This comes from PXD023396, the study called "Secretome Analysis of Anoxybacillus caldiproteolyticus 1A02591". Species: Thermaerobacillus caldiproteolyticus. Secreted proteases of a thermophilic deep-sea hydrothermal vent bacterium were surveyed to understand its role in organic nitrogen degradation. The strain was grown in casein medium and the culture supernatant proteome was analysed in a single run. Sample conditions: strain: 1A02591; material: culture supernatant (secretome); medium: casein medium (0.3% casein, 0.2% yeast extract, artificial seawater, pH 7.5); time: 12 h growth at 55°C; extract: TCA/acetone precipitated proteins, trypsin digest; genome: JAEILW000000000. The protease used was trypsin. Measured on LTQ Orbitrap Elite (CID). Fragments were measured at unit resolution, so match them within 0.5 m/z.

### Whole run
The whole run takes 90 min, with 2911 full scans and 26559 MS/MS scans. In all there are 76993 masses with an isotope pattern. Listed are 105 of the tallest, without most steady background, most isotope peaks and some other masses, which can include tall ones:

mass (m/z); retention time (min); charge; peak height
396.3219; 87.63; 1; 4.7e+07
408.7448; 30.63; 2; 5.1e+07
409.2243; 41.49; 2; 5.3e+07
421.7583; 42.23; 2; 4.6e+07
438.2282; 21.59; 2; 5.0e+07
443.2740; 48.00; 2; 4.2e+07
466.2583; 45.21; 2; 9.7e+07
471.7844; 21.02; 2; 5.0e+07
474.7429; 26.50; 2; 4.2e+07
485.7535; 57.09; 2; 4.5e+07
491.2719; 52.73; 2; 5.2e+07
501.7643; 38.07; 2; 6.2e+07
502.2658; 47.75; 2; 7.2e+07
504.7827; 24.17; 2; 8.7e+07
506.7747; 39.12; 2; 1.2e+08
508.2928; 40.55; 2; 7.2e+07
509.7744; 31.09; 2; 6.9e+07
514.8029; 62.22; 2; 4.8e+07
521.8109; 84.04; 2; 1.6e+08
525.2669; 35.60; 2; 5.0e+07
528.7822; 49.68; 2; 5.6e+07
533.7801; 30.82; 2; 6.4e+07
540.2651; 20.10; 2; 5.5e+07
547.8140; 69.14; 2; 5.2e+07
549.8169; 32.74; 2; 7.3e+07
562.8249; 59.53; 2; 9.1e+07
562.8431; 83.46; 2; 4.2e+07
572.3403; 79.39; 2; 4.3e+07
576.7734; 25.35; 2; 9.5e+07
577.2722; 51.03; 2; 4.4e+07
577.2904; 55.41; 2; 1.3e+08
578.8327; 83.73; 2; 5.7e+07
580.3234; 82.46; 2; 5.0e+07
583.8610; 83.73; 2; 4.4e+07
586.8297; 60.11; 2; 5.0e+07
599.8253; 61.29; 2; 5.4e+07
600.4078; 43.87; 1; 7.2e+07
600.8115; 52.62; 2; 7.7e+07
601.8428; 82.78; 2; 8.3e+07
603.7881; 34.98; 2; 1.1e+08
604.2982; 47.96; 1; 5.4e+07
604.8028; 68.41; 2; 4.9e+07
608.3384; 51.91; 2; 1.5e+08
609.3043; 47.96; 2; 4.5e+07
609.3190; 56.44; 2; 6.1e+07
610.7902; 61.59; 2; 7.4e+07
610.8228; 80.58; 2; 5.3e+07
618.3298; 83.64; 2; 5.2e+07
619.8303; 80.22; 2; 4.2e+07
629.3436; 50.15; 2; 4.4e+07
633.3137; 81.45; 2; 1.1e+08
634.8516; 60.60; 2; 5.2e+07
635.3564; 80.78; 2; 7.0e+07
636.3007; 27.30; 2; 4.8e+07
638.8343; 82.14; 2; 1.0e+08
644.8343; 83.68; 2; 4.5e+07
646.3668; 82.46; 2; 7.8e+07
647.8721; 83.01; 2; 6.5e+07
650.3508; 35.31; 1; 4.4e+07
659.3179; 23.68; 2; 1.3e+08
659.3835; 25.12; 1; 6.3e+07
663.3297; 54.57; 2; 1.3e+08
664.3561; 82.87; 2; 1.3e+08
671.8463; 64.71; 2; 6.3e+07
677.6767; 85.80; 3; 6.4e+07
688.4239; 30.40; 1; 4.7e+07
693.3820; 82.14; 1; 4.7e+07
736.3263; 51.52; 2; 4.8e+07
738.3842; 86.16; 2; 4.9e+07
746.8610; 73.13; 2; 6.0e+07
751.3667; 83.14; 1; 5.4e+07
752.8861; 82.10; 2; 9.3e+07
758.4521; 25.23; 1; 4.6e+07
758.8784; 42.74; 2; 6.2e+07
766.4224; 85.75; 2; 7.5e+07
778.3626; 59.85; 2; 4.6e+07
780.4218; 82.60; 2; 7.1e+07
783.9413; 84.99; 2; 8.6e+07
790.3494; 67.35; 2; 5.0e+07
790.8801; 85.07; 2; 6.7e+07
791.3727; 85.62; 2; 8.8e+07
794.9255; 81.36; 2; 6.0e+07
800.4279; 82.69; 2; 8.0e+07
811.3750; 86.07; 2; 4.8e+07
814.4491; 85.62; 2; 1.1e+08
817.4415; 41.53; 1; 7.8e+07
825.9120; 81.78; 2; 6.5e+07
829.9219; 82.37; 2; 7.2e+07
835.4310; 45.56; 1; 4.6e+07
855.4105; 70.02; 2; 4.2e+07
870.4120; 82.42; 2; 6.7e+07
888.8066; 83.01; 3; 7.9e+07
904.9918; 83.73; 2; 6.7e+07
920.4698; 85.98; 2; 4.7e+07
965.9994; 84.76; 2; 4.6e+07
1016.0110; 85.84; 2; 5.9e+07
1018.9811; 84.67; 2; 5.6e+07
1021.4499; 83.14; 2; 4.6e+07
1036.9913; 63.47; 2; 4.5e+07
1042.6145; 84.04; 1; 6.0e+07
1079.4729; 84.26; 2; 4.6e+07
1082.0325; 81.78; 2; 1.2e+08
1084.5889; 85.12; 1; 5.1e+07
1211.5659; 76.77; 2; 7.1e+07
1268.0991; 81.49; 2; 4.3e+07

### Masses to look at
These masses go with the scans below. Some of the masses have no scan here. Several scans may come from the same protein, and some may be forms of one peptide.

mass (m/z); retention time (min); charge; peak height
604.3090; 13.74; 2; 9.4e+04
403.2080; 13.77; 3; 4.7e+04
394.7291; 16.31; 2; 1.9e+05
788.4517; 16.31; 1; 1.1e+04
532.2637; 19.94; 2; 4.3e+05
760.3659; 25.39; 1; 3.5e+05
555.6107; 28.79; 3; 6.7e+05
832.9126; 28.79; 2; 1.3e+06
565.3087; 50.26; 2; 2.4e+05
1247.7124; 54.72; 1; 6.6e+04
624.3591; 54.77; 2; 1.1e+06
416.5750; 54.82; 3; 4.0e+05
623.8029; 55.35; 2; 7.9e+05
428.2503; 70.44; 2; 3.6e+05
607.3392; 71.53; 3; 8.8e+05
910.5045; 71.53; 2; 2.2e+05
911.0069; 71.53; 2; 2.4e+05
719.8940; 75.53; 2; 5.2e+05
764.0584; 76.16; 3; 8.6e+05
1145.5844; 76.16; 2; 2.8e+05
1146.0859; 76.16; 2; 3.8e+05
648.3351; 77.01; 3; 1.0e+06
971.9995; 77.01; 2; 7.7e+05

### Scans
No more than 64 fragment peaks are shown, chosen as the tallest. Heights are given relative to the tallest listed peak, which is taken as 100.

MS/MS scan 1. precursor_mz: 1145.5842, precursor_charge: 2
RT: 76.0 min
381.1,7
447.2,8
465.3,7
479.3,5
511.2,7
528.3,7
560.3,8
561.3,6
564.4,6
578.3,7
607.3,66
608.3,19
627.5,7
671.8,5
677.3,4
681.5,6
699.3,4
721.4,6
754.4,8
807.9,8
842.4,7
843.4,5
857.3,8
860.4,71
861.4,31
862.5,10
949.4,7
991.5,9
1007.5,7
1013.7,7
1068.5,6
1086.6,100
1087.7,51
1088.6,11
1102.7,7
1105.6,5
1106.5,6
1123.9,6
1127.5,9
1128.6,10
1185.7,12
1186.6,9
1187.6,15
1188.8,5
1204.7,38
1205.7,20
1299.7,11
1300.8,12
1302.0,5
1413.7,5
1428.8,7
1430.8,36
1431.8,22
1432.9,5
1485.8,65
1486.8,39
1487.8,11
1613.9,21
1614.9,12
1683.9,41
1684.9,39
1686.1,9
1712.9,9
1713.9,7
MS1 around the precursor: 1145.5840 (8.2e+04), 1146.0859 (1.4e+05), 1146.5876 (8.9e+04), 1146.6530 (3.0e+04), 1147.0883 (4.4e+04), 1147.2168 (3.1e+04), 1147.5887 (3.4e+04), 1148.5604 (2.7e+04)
Assignment: TYEAIVKGENVPEPGVPESFK (prob. 99%)
Peak identities:
447.2: b4-H2O
465.3: b4
560.3: b5-H2O
578.3: b5
607.3: y5
608.3: y5+i
677.3: b6
857.3: y16(2+)
860.4: y8
861.4: y8+i
862.5: b8
991.5: b9
1013.7: y19(2+)
1086.6: y10
1087.7: y10+i
1105.6: b10
1185.7: y11
1186.6: y11+i
1187.6: b11-NH3
1188.8: b11-NH3+i
1204.7: b11
1205.7: b11+i
1299.7: y12
1413.7: b13-NH3
1428.8: y13
1430.8: b13
1431.8: b13+i
1485.8: y14
1486.8: y14+i
1613.9: y15
1614.9: y15+i
1683.9: b16
1684.9: b16+i
1712.9: y16
1713.9: y16+i

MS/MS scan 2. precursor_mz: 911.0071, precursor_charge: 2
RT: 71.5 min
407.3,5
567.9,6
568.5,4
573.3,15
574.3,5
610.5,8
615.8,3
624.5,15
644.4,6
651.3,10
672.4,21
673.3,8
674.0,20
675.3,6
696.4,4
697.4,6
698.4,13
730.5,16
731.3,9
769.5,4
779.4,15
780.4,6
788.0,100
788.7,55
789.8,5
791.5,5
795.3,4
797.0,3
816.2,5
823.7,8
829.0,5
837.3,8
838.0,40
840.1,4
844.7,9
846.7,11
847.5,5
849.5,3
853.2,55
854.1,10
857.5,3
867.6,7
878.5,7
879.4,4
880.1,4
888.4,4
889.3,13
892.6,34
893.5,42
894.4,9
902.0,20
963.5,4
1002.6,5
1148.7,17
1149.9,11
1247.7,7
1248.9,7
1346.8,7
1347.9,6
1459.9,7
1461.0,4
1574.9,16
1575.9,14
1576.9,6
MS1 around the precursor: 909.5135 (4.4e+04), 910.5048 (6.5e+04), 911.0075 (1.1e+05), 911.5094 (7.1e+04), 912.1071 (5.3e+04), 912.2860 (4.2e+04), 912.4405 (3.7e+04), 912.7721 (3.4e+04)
Assignment: DTSLRVPHGGGGIVLDVK via the M+1 peak (prob. 99%)
Peak identities:
573.3: b5 or y5
624.5: y13(2+) or b13(2+)
644.4: a6
672.4: b6
673.3: b6+i
674.0: b14(2+)
730.5: b15(2+)
769.5: b7
788.0: b16(2+)
853.2: y17(2+)
857.5: y9
878.5: a8
888.4: b8-H2O
889.3: b8-NH3
963.5: b9
1002.6: b10-H2O
1148.7: y12
1149.9: y12+i
1346.8: b14
1347.9: b14+i
1459.9: b15
1461.0: b15+i
1574.9: b16
1575.9: b16+i

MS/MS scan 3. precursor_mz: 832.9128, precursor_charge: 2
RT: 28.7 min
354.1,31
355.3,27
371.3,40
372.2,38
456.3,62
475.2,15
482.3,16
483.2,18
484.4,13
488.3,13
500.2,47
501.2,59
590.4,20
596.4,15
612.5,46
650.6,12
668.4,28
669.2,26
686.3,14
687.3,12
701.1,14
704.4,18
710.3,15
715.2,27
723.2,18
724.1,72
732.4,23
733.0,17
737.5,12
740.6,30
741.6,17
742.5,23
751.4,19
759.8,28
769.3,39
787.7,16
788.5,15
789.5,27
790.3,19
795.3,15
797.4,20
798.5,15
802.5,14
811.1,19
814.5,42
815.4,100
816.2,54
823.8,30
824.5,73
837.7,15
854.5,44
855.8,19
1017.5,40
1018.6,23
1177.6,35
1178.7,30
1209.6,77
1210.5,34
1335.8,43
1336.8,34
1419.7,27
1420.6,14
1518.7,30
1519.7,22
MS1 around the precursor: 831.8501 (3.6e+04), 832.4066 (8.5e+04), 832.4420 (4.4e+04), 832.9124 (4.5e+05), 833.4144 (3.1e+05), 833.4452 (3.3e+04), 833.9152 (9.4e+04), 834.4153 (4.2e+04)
Assignment: SNQGTC[Carbamidomethyl]YNQRPIVK (prob. 99%)
Peak identities:
456.3: y4
488.3: b5
612.5: y5
668.4: y11(2+)
732.4: y12(2+)
740.6: y6
741.6: y6+i
789.5: y13(2+)
823.8: precursor-H2O(2+)
854.5: y7
1017.5: y8
1018.6: y8+i
1177.6: y9
1178.7: y9+i
1209.6: b10
1210.5: b10+i
1335.8: y11
1336.8: y11+i
1419.7: b12
1420.6: b12+i
1518.7: b13
1519.7: b13+i

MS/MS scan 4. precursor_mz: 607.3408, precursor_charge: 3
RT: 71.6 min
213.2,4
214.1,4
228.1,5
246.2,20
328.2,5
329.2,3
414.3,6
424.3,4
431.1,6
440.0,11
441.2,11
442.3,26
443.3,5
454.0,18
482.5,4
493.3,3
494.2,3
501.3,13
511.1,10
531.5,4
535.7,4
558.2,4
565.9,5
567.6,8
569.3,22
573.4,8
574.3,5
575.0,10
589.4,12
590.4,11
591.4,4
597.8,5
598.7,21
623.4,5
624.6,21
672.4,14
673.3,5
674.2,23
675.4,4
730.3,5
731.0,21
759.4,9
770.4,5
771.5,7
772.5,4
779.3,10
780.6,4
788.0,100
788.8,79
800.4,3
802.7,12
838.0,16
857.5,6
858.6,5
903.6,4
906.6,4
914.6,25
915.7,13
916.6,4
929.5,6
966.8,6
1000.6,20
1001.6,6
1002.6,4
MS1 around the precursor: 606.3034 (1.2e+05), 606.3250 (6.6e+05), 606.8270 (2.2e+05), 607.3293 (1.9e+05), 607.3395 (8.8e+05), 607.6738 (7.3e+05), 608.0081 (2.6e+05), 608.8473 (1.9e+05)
Assignment: DTSLRVPHGGGGIVLDVK (prob. 99%)
Peak identities:
246.2: y2
454.0: b8(2+)
482.5: b9(2+)
511.1: b10(2+)
567.6: b12(2+)
569.3: y17(3+)
573.4: y5 or b5
575.0: y12(2+)
624.6: y13(2+) or b13(2+)
672.4: b6
673.3: b6+i
674.2: b14(2+)
759.4: y15(2+)
788.0: b16(2+)
802.7: y16(2+)
857.5: y9
906.6: b8
914.6: y10
915.7: y10+i

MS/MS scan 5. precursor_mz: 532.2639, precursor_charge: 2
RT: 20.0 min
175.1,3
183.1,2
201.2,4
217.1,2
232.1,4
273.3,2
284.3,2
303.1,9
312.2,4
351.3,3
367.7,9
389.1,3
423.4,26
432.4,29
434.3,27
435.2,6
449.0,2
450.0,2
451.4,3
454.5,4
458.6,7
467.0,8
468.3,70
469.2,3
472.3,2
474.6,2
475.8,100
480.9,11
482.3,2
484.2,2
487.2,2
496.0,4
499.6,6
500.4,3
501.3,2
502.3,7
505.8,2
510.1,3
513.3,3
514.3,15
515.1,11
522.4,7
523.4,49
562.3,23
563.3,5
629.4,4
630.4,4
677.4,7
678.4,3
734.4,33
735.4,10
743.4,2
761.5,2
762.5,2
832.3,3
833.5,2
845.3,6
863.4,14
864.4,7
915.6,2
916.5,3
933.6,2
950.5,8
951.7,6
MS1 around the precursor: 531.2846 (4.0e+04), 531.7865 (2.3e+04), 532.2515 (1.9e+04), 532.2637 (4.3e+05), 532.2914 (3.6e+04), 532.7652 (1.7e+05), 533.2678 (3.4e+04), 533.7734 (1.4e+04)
Assignment: ISEGDKMAGR (prob. 99%)
Peak identities:
175.1: y1
183.1: b2-H2O
201.2: b2
232.1: y2
303.1: y3
312.2: b3-H2O
367.7: y7(2+)
423.4: y8-H2O(2+)
432.4: y8(2+)
434.3: y4
435.2: y4+i
467.0: y9-H2O(2+)
475.8: y9(2+)
484.2: b5-H2O
502.3: b5
523.4: precursor-H2O(2+)
562.3: y5
563.3: y5+i
630.4: b6
677.4: y6
678.4: y6+i
734.4: y7
735.4: y7+i
743.4: b7-H2O
761.5: b7
832.3: b8
833.5: b8+i
845.3: y8-H2O
863.4: y8
864.4: y8+i
950.5: y9

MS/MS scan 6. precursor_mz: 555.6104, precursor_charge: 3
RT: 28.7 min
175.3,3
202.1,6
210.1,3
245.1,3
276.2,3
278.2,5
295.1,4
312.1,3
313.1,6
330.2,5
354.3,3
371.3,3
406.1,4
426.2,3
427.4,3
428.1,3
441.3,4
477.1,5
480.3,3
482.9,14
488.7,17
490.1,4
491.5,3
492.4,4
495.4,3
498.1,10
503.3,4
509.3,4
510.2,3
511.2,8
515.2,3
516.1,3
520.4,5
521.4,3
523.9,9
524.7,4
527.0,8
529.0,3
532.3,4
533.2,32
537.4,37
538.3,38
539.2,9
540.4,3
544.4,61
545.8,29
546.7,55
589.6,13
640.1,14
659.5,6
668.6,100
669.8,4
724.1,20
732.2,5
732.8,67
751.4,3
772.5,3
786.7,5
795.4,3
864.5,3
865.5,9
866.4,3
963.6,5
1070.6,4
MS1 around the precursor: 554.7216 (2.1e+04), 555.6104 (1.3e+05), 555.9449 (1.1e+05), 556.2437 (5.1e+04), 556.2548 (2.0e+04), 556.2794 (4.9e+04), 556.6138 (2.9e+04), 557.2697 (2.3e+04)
Assignment: SNQGTC[Carbamidomethyl]YNQRPIVK (prob. 90%)
Peak identities:
202.1: b2
312.1: b3-H2O
313.1: b3-NH3
330.2: b3
482.9: y12-H2O(3+) or y12-NH3(3+)
488.7: y12(3+)
509.3: y8(2+)
589.6: y9(2+)
640.1: y10(2+)
668.6: y11(2+)
732.8: y12(2+)

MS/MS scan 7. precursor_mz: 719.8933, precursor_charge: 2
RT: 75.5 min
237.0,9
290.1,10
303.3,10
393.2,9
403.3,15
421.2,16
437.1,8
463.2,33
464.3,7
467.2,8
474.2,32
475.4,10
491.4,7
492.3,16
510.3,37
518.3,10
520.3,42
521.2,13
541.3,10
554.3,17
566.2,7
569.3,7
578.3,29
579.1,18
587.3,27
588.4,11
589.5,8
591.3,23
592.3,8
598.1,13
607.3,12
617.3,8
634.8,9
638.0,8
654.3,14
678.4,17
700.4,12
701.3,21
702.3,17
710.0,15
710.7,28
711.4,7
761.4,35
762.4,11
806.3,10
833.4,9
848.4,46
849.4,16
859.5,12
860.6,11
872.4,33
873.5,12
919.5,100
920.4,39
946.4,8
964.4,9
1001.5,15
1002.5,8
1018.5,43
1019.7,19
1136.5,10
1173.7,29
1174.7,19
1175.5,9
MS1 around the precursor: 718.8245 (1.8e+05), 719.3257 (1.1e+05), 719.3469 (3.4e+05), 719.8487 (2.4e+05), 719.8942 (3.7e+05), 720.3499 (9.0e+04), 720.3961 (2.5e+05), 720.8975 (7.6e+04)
Assignment: LGLHVASPVFDGAR (prob. 99%)
Peak identities:
303.3: y3
393.2: a4
403.3: b4-H2O
421.2: b4
492.3: a5
510.3: y10(2+)
520.3: b5
521.2: b5+i
578.3: y11(2+)
591.3: b6
592.3: b6+i
634.8: y12(2+)
678.4: b7
761.4: y7
762.4: y7+i
848.4: y8
849.4: y8+i
919.5: y9
920.4: y9+i
1001.5: y10-NH3
1002.5: y10-NH3+i
1018.5: y10
1019.7: y10+i
1136.5: b11

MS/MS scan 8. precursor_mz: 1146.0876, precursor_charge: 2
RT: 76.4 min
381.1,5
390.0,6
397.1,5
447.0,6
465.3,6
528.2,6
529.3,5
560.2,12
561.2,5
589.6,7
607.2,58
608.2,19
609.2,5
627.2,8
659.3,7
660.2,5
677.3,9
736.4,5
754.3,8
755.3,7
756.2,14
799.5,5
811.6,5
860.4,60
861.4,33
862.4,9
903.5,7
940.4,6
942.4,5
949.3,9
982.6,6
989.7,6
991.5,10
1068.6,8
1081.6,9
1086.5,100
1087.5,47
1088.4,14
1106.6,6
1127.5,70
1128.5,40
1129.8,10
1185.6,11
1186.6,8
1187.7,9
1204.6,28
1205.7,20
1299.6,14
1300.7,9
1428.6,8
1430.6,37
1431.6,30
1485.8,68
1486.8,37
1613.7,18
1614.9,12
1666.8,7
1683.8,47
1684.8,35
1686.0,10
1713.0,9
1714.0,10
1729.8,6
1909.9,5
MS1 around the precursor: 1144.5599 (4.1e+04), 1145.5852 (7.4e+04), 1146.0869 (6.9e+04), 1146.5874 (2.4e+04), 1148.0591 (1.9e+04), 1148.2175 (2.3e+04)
Assignment: TYEAIVKGENVPEPGVPESFK via the M+1 peak (prob. 99%)
Peak identities:
381.1: y3
447.0: b4-H2O
465.3: b4
560.2: b5-H2O
607.2: y5
608.2: y5+i
659.3: b6-H2O
677.3: b6
860.4: y8
861.4: y8+i
862.4: b8
949.3: y18(2+)
991.5: b9
1068.6: y10-H2O
1086.5: y10
1087.5: y10+i
1185.6: y11
1204.6: b11
1205.7: b11+i
1299.6: y12
1300.7: y12+i
1428.6: y13
1430.6: b13
1431.6: b13+i
1485.8: y14
1486.8: y14+i
1613.7: y15
1614.9: y15+i
1666.8: b16-NH3
1683.8: b16
1684.8: b16+i
1713.0: y16
1714.0: y16+i
1909.9: b18

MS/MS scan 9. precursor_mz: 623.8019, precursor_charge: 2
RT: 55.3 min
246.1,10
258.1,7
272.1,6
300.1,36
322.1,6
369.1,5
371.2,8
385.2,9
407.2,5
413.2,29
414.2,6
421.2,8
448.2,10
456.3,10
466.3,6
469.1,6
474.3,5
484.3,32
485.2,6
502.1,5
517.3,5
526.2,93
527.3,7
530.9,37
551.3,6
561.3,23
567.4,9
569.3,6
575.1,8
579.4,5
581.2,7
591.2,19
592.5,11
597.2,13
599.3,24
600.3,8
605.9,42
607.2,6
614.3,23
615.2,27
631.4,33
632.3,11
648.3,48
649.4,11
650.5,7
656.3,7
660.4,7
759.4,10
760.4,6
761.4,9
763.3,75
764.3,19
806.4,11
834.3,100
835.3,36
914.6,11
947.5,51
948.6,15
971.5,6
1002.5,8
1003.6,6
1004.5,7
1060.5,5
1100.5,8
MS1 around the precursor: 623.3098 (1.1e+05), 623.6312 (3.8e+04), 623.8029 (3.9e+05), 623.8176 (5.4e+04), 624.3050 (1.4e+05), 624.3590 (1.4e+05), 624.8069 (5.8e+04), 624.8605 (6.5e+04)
Assignment: GEILADGPSMEK (prob. 99%)
Peak identities:
258.1: y2-H2O
272.1: a3
300.1: b3
385.2: a4
407.2: y3
413.2: b4
414.2: b4+i
456.3: a5
466.3: b5-H2O
474.3: y9(2+)
484.3: b5
485.2: b5+i
530.9: y10(2+)
581.2: b6-H2O
591.2: y5
599.3: b6
600.3: b6+i
648.3: y6
649.4: y6+i
656.3: b7
763.3: y7
764.3: y7+i
834.3: y8
835.3: y8+i
947.5: y9
948.6: y9+i
971.5: b10
1060.5: y10
1100.5: b11

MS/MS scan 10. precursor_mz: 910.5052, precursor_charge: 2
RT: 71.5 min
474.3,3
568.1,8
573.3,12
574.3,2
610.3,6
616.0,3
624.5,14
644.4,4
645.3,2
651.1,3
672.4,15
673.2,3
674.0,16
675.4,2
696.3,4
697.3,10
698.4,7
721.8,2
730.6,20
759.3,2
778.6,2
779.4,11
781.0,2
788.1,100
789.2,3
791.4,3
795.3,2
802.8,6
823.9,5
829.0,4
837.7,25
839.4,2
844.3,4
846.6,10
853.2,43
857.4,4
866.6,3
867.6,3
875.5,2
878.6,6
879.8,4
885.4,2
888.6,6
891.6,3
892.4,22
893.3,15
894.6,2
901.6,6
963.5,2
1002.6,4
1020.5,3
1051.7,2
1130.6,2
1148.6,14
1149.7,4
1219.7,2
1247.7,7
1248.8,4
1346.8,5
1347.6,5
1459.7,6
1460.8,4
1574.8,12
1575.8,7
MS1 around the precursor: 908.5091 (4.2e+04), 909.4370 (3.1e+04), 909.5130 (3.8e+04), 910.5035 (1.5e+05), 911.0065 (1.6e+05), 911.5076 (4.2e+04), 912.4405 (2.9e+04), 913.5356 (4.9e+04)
The same neutral mass as scan 4, in a different charge state and at about the same time. Shared peaks include that scan's b6, b14(2+), b16(2+) and y9.
Assignment: DTSLRVPHGGGGIVLDVK (prob. 99%)
Peak identities:
474.3: y4
573.3: b5 or y5
624.5: y13(2+) or b13(2+)
644.4: a6
672.4: b6
673.2: b6+i
674.0: b14(2+)
730.6: b15(2+)
779.4: b16-NH3(2+) or b16-H2O(2+)
788.1: b16(2+)
837.7: b17(2+)
839.4: y9-H2O
853.2: y17(2+)
857.4: y9
901.6: precursor-H2O(2+)
963.5: b9
1002.6: b10-H2O
1020.5: b10
1130.6: y12-H2O
1148.6: y12
1149.7: y12+i
1346.8: b14
1347.6: b14+i
1459.7: b15
1460.8: b15+i
1574.8: b16
1575.8: b16+i

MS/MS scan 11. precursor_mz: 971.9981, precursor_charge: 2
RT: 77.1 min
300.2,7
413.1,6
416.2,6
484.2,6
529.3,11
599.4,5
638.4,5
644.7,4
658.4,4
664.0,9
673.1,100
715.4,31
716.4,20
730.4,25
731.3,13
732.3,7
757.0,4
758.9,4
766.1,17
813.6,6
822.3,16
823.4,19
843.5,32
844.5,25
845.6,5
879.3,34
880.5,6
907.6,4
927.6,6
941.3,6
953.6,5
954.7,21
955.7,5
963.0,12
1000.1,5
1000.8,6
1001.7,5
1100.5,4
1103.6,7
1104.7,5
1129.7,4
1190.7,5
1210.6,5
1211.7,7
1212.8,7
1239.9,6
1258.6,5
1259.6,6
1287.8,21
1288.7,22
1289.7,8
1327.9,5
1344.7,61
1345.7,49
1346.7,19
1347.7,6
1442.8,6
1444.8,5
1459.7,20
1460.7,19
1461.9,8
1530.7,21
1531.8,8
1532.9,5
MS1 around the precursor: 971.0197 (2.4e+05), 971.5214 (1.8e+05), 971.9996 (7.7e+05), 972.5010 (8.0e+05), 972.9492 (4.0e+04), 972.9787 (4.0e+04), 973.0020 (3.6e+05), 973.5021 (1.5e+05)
Against scan 9, the neutral mass is about 696.39 Da heavier. The peaks in common include scan 9's b3, b4, b5, b6 and b11. Shifted by that mass: scan 9's y3 to 1103.6 (y10 here), y5 to 1287.8 (y12 here), y6 to 1344.7 (y13 here), y7 to 1459.7 (y14 here), y8 to 1530.7 (y15 here).
Assignment: GEILADGPSMEKGELALGR (prob. 99%)
Peak identities:
300.2: b3
413.1: b4
416.2: y4
484.2: b5
529.3: y5
599.4: b6
638.4: b7-H2O
658.4: y6
664.0: y13-H2O(2+)
673.1: y13(2+)
715.4: y7
730.4: y14(2+)
766.1: y15(2+)
822.3: b9-H2O or y16(2+)
823.4: b9-NH3
843.5: y8
879.3: y17(2+)
963.0: precursor-H2O(2+)
1100.5: b11
1103.6: y10
1104.7: y10+i
1190.7: y11
1210.6: b12-H2O
1211.7: b12-NH3
1212.8: b12-NH3+i
1287.8: y12
1344.7: y13
1345.7: y13+i
1442.8: y14-NH3
1459.7: y14
1460.7: y14+i
1530.7: y15
1531.8: y15+i

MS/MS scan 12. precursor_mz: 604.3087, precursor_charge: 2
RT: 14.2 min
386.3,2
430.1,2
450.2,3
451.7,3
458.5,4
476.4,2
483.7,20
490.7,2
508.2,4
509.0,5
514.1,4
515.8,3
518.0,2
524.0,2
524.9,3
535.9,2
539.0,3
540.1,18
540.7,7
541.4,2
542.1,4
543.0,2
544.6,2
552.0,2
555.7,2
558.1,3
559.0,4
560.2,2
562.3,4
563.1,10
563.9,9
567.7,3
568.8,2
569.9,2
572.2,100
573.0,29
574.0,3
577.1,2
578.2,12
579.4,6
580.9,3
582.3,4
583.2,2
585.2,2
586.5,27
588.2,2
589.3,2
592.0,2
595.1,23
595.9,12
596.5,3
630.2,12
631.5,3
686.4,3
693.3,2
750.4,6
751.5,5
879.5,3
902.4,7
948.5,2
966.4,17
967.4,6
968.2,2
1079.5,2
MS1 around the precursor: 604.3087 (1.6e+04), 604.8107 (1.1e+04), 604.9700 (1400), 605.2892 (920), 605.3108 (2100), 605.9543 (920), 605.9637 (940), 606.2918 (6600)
Assignment: KISEGDKM[Oxidation]AGR (prob. 99%)
Peak identities:
450.2: y4
483.7: y9(2+)
540.1: y10(2+)
578.2: y5
595.1: precursor-H2O(2+)
630.2: b6
750.4: y7
879.5: y8
966.4: y9
967.4: y9+i

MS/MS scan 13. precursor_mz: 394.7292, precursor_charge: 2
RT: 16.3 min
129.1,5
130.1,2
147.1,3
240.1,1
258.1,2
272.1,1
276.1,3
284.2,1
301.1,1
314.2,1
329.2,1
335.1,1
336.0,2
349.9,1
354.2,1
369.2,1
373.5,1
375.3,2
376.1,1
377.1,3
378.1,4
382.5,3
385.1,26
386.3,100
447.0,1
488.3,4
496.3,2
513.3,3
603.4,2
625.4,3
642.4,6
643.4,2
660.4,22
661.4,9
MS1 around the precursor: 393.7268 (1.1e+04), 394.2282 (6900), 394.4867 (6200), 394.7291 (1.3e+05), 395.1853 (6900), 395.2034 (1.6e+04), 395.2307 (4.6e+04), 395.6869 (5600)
Assignment: KGDIVEK (prob. 99%)
Peak identities:
129.1: y1-H2O
147.1: y1
258.1: y2-H2O
276.1: y2
488.3: y4
513.3: b5
625.4: b6-NH3
660.4: y6
661.4: y6+i

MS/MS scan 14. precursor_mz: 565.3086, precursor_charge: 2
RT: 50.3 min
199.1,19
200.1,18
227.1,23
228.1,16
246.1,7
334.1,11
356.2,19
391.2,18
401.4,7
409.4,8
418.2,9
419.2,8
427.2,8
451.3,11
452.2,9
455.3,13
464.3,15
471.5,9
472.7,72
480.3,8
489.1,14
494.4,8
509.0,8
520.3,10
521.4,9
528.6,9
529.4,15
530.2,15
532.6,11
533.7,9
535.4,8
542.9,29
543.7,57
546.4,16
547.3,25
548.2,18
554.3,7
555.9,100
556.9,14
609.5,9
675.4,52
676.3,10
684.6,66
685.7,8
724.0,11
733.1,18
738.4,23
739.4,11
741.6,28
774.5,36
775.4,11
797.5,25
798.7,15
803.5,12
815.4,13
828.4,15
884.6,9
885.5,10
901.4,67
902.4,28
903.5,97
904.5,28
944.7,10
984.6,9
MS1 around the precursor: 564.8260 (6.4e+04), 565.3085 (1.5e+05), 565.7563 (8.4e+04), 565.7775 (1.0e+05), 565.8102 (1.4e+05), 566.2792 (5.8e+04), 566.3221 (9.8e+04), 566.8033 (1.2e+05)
Assignment: LIEVDGQEVK (prob. 98%)
Peak identities:
227.1: b2
246.1: y2
356.2: b3
427.2: a4
455.3: b4
509.0: y9(2+)
555.9: precursor-H2O(2+)
675.4: y6
676.3: y6+i
738.4: b7-NH3
739.4: b7-NH3+i
774.5: y7
775.4: y7+i
884.6: b8
885.5: y8-H2O
903.5: y8
904.5: y8+i

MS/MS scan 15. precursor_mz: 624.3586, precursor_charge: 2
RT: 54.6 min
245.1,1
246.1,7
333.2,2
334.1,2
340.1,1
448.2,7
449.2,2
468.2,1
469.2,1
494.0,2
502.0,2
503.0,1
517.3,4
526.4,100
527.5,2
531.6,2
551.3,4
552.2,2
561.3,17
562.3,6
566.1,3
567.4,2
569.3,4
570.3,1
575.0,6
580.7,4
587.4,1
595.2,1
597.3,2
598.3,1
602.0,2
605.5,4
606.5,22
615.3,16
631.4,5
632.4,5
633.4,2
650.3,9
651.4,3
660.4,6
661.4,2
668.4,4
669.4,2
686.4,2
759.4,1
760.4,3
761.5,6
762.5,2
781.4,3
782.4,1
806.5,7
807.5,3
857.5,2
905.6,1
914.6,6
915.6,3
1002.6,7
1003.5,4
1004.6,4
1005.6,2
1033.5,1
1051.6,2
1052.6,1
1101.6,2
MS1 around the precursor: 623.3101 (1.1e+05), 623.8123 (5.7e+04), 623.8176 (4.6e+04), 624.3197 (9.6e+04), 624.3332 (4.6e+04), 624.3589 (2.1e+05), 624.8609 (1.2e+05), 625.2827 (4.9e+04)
Compared with scan 10, this peptide measures about 572.29 Da lighter. Shared peaks include that scan's y9. Shifted by that mass: scan 10's b10 to 448.2 (b5 here), b16 to 1002.6 (b11 here).
Assignment: VPHGGGGIVLDVK (prob. 95%); else VPHGGGGVILDVK (prob. 5%)
Peak identities, taking the likeliest candidate:
246.1: y2
448.2: b5
449.2: b5+i
526.4: y11(2+)
562.3: b7
575.0: y12(2+)
615.3: precursor-H2O(2+)
857.5: y9
914.6: y10
915.6: y10+i
1002.6: b11
1003.5: b11+i
1051.6: y11
1052.6: y11+i
1101.6: b12

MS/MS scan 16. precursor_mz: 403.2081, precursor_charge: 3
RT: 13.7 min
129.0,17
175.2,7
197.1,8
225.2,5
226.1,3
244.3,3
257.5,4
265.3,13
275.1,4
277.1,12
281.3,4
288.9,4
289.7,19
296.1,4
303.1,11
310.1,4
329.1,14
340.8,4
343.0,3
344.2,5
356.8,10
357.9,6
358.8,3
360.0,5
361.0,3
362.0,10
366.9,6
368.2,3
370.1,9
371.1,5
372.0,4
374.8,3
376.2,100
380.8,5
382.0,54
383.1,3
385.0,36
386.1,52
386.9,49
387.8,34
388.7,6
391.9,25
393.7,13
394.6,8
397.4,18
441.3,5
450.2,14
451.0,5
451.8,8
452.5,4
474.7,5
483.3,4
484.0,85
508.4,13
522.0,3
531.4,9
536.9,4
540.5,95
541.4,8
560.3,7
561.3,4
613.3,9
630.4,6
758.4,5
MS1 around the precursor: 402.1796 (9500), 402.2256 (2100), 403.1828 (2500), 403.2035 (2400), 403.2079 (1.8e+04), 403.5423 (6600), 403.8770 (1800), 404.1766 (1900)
Same neutral mass as scan 12, in a different charge state and at about the same time. Recurring here: that scan's b6, y4, y9(2+) and y10(2+).
Assignment: KISEGDKM[Oxidation]AGR (prob. 99%)
Peak identities:
175.2: y1
289.7: y5(2+)
303.1: y3
329.1: b3
376.2: y7(2+)
397.4: precursor-H2O(3+)
450.2: y4
451.0: y4+i
484.0: y9(2+)
508.4: b10-H2O(2+)
531.4: y10-H2O(2+)
540.5: y10(2+)
630.4: b6
758.4: b7

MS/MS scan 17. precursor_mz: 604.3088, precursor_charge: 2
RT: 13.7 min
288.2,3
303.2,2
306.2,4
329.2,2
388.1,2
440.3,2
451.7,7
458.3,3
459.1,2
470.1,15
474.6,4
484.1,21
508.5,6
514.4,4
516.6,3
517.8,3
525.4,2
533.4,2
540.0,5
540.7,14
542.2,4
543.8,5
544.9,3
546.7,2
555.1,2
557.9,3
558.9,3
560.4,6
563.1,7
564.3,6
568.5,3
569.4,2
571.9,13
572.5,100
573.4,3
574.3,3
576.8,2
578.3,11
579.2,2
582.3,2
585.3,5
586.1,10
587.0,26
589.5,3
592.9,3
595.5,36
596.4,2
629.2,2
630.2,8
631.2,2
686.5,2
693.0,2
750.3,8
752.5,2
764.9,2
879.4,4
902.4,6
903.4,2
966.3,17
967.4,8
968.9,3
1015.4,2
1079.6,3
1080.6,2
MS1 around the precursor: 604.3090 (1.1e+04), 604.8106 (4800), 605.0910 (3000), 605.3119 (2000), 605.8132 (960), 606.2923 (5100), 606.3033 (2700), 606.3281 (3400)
Same precursor as scan 12. The peaks in common include that scan's b6, y5, y7, y8, y9 and y9(2+).
Assignment: KISEGDKM[Oxidation]AGR (prob. 99%)
Peak identities:
303.2: y3
458.3: b4
484.1: y9(2+)
540.7: y10(2+)
578.3: y5
579.2: y5+i
595.5: precursor-H2O(2+)
630.2: b6
631.2: b6+i
750.3: y7
879.4: y8
966.3: y9
967.4: y9+i
1079.6: y10
1080.6: y10+i

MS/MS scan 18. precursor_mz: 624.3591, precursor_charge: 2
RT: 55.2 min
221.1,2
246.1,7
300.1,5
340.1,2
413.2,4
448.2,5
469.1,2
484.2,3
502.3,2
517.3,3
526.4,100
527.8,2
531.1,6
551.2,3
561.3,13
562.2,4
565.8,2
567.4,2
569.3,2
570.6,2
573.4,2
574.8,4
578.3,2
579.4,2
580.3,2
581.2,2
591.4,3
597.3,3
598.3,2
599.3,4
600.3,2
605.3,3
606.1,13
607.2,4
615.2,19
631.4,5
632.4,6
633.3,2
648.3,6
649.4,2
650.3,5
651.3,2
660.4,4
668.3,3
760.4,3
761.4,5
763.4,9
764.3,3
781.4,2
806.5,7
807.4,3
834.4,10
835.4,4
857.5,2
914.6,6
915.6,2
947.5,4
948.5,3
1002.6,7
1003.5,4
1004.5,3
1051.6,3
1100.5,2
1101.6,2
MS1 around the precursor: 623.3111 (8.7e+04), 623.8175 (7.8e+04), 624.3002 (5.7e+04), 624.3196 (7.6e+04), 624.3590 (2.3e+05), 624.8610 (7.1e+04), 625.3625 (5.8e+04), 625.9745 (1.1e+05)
Same precursor as scan 15. Shared peaks include scan 15's b5, b11, b12, y2, y9, y10, y11 and y11(2+).
Assignment: VPHGGGGIVLDVK (prob. 99%)
Peak identities:
246.1: y2
448.2: b5
526.4: y11(2+)
573.4: y5
615.2: precursor-H2O(2+)
857.5: y9
914.6: y10
915.6: y10+i
1002.6: b11
1003.5: b11+i
1051.6: y11
1101.6: b12

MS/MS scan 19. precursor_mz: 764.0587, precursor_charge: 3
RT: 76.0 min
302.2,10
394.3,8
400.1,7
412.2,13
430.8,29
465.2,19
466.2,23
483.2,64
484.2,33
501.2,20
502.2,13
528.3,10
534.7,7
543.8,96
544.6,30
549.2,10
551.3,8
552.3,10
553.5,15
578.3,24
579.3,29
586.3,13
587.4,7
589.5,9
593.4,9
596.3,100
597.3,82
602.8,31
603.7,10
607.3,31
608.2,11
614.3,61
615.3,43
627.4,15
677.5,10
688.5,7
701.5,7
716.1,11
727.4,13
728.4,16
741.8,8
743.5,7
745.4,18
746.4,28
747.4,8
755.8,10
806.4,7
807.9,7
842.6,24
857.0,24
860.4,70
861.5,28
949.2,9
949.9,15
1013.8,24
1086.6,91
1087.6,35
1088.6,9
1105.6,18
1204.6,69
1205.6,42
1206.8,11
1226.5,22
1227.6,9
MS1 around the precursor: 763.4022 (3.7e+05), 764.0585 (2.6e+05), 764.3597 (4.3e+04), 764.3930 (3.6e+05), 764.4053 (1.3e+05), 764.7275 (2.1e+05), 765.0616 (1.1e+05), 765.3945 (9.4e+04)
Same neutral mass as scan 1, in a different charge state and at about the same time. Recurring here: scan 1's b6, b10, b11, y5, y8, y10, y16(2+) and y19(2+).
Assignment: TYEAIVKGENVPEPGVPESFK (prob. 99%)
Peak identities:
430.8: y8(2+)
465.2: b4
534.7: y10-H2O(2+)
543.8: y10(2+)
553.5: b10(2+)
578.3: b5
593.4: y11(2+)
602.8: b11(2+)
607.3: y5
608.2: y5+i
677.5: b6
688.5: y6-H2O
716.1: b13(2+)
743.5: y14(2+)
745.4: y7-H2O
746.4: y7-NH3
747.4: y7-NH3+i
807.9: y15(2+)
842.6: b16(2+)
857.0: y16(2+)
860.4: y8
861.5: y8+i
949.2: y18(2+)
1013.8: y19(2+)
1086.6: y10
1087.6: y10+i
1105.6: b10
1204.6: b11
1205.6: b11+i

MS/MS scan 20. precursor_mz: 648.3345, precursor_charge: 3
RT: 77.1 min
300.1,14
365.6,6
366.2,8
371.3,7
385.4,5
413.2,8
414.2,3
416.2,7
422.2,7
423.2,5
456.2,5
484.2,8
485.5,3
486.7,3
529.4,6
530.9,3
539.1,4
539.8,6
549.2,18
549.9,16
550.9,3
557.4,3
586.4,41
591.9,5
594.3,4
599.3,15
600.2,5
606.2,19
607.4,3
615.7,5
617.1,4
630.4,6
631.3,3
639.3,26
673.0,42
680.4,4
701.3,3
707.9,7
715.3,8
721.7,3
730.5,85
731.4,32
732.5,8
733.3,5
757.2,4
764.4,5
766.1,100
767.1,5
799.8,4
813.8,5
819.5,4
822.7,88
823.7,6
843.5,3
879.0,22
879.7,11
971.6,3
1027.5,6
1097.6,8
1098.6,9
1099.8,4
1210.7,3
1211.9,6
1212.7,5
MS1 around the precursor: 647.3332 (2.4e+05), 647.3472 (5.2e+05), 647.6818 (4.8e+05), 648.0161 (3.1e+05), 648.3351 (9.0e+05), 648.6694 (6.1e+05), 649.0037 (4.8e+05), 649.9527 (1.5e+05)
The same neutral mass as scan 11, at another charge and at about the same time. Recurring here: scan 11's y4, y5, y7, y8, y13(2+), y14(2+), y15(2+) and y17(2+).
Assignment: GEILADGPSMEKGELALGR (prob. 99%)
Peak identities:
300.1: b3
413.2: b4
416.2: y4
422.2: y8(2+)
456.2: a5
484.2: b5
529.4: y5
586.4: y17(3+)
599.3: b6
600.2: b6+i
606.2: b12-NH3(2+) or b12-H2O(2+)
639.3: b7-NH3
673.0: y13(2+)
707.9: b14(2+)
715.3: y7
730.5: y14(2+)
764.4: b15(2+)
766.1: y15(2+)
799.8: b16(2+)
822.7: y16(2+)
843.5: y8
879.0: y17(2+)

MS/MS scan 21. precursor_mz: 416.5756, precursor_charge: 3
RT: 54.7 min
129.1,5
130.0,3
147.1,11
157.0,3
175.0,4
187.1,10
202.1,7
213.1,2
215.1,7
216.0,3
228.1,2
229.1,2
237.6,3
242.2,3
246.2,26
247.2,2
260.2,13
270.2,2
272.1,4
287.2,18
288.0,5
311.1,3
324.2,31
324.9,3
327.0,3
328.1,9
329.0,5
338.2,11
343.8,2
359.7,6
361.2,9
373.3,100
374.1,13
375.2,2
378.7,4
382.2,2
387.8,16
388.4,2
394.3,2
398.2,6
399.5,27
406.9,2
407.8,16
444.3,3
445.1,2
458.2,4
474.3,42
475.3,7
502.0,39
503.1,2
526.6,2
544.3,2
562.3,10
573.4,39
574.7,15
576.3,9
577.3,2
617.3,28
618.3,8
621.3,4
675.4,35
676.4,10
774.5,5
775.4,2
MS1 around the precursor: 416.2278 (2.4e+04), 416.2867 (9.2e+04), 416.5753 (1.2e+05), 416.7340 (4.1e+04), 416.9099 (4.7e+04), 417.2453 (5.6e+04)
Same neutral mass as scan 15, in a different charge state and at about the same time. Shared peaks include scan 15's b7, y2 and y12(2+).
Assignment: VPHGGGGIVLDVK (prob. 99%)
Peak identities:
147.1: y1
237.6: y4(2+)
246.2: y2
287.2: y5(2+)
338.2: b8(2+)
361.2: y3
373.3: b4-H2O
374.1: b4-H2O+i
387.8: b9(2+)
444.3: b10(2+)
474.3: y4
475.3: y4+i
502.0: b11(2+)
544.3: b7-H2O
562.3: b7
573.4: y5
574.7: y12(2+)
675.4: b8
676.4: b8+i
774.5: b9
775.4: b9+i

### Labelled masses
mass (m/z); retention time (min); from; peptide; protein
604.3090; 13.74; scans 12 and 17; KISEGDKM[Oxidation]AGR; rpoB
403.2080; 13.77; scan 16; KISEGDKM[Oxidation]AGR; rpoB
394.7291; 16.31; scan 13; KGDIVEK; rpoB
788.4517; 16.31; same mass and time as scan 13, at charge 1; KGDIVEK; rpoB
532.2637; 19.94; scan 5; ISEGDKMAGR; rpoB
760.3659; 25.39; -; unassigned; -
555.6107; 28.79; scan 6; SNQGTC[Carbamidomethyl]YNQRPIVK; rpoB
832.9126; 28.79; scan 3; SNQGTC[Carbamidomethyl]YNQRPIVK; rpoB
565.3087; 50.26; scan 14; LIEVDGQEVK; rpoB
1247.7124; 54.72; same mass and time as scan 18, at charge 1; VPHGGGGIVLDVK; rpoB
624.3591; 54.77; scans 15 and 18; VPHGGGGIVLDVK; rpoB
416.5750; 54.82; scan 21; VPHGGGGIVLDVK; rpoB
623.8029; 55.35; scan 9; GEILADGPSMEK; rpoB
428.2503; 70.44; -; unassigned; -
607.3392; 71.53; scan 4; DTSLRVPHGGGGIVLDVK; rpoB
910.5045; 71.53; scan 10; DTSLRVPHGGGGIVLDVK; rpoB
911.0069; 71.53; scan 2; DTSLRVPHGGGGIVLDVK via the M+1 peak; rpoB
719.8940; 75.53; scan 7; LGLHVASPVFDGAR; rpoB
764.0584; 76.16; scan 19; TYEAIVKGENVPEPGVPESFK; rpoB
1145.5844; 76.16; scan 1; TYEAIVKGENVPEPGVPESFK; rpoB
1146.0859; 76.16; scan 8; TYEAIVKGENVPEPGVPESFK via the M+1 peak; rpoB
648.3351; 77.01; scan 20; GEILADGPSMEKGELALGR; rpoB
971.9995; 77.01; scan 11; GEILADGPSMEKGELALGR; rpoB

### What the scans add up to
- Scans 1, 2, 3, 4, 5, 6, 7, 8, 9, 10, 11, 12, 13, 14, 15, 16, 17, 18, 19, 20 and 21: 11 peptides of DNA-directed RNA polymerase subunit beta (rpoB, A0A7W0BZG7, Thermaerobacillus caldiproteolyticus). These scans cover residues 695-704, 718-757, 874-891, 918-928, 983-996 and 1109-1129 of its 1188 residues.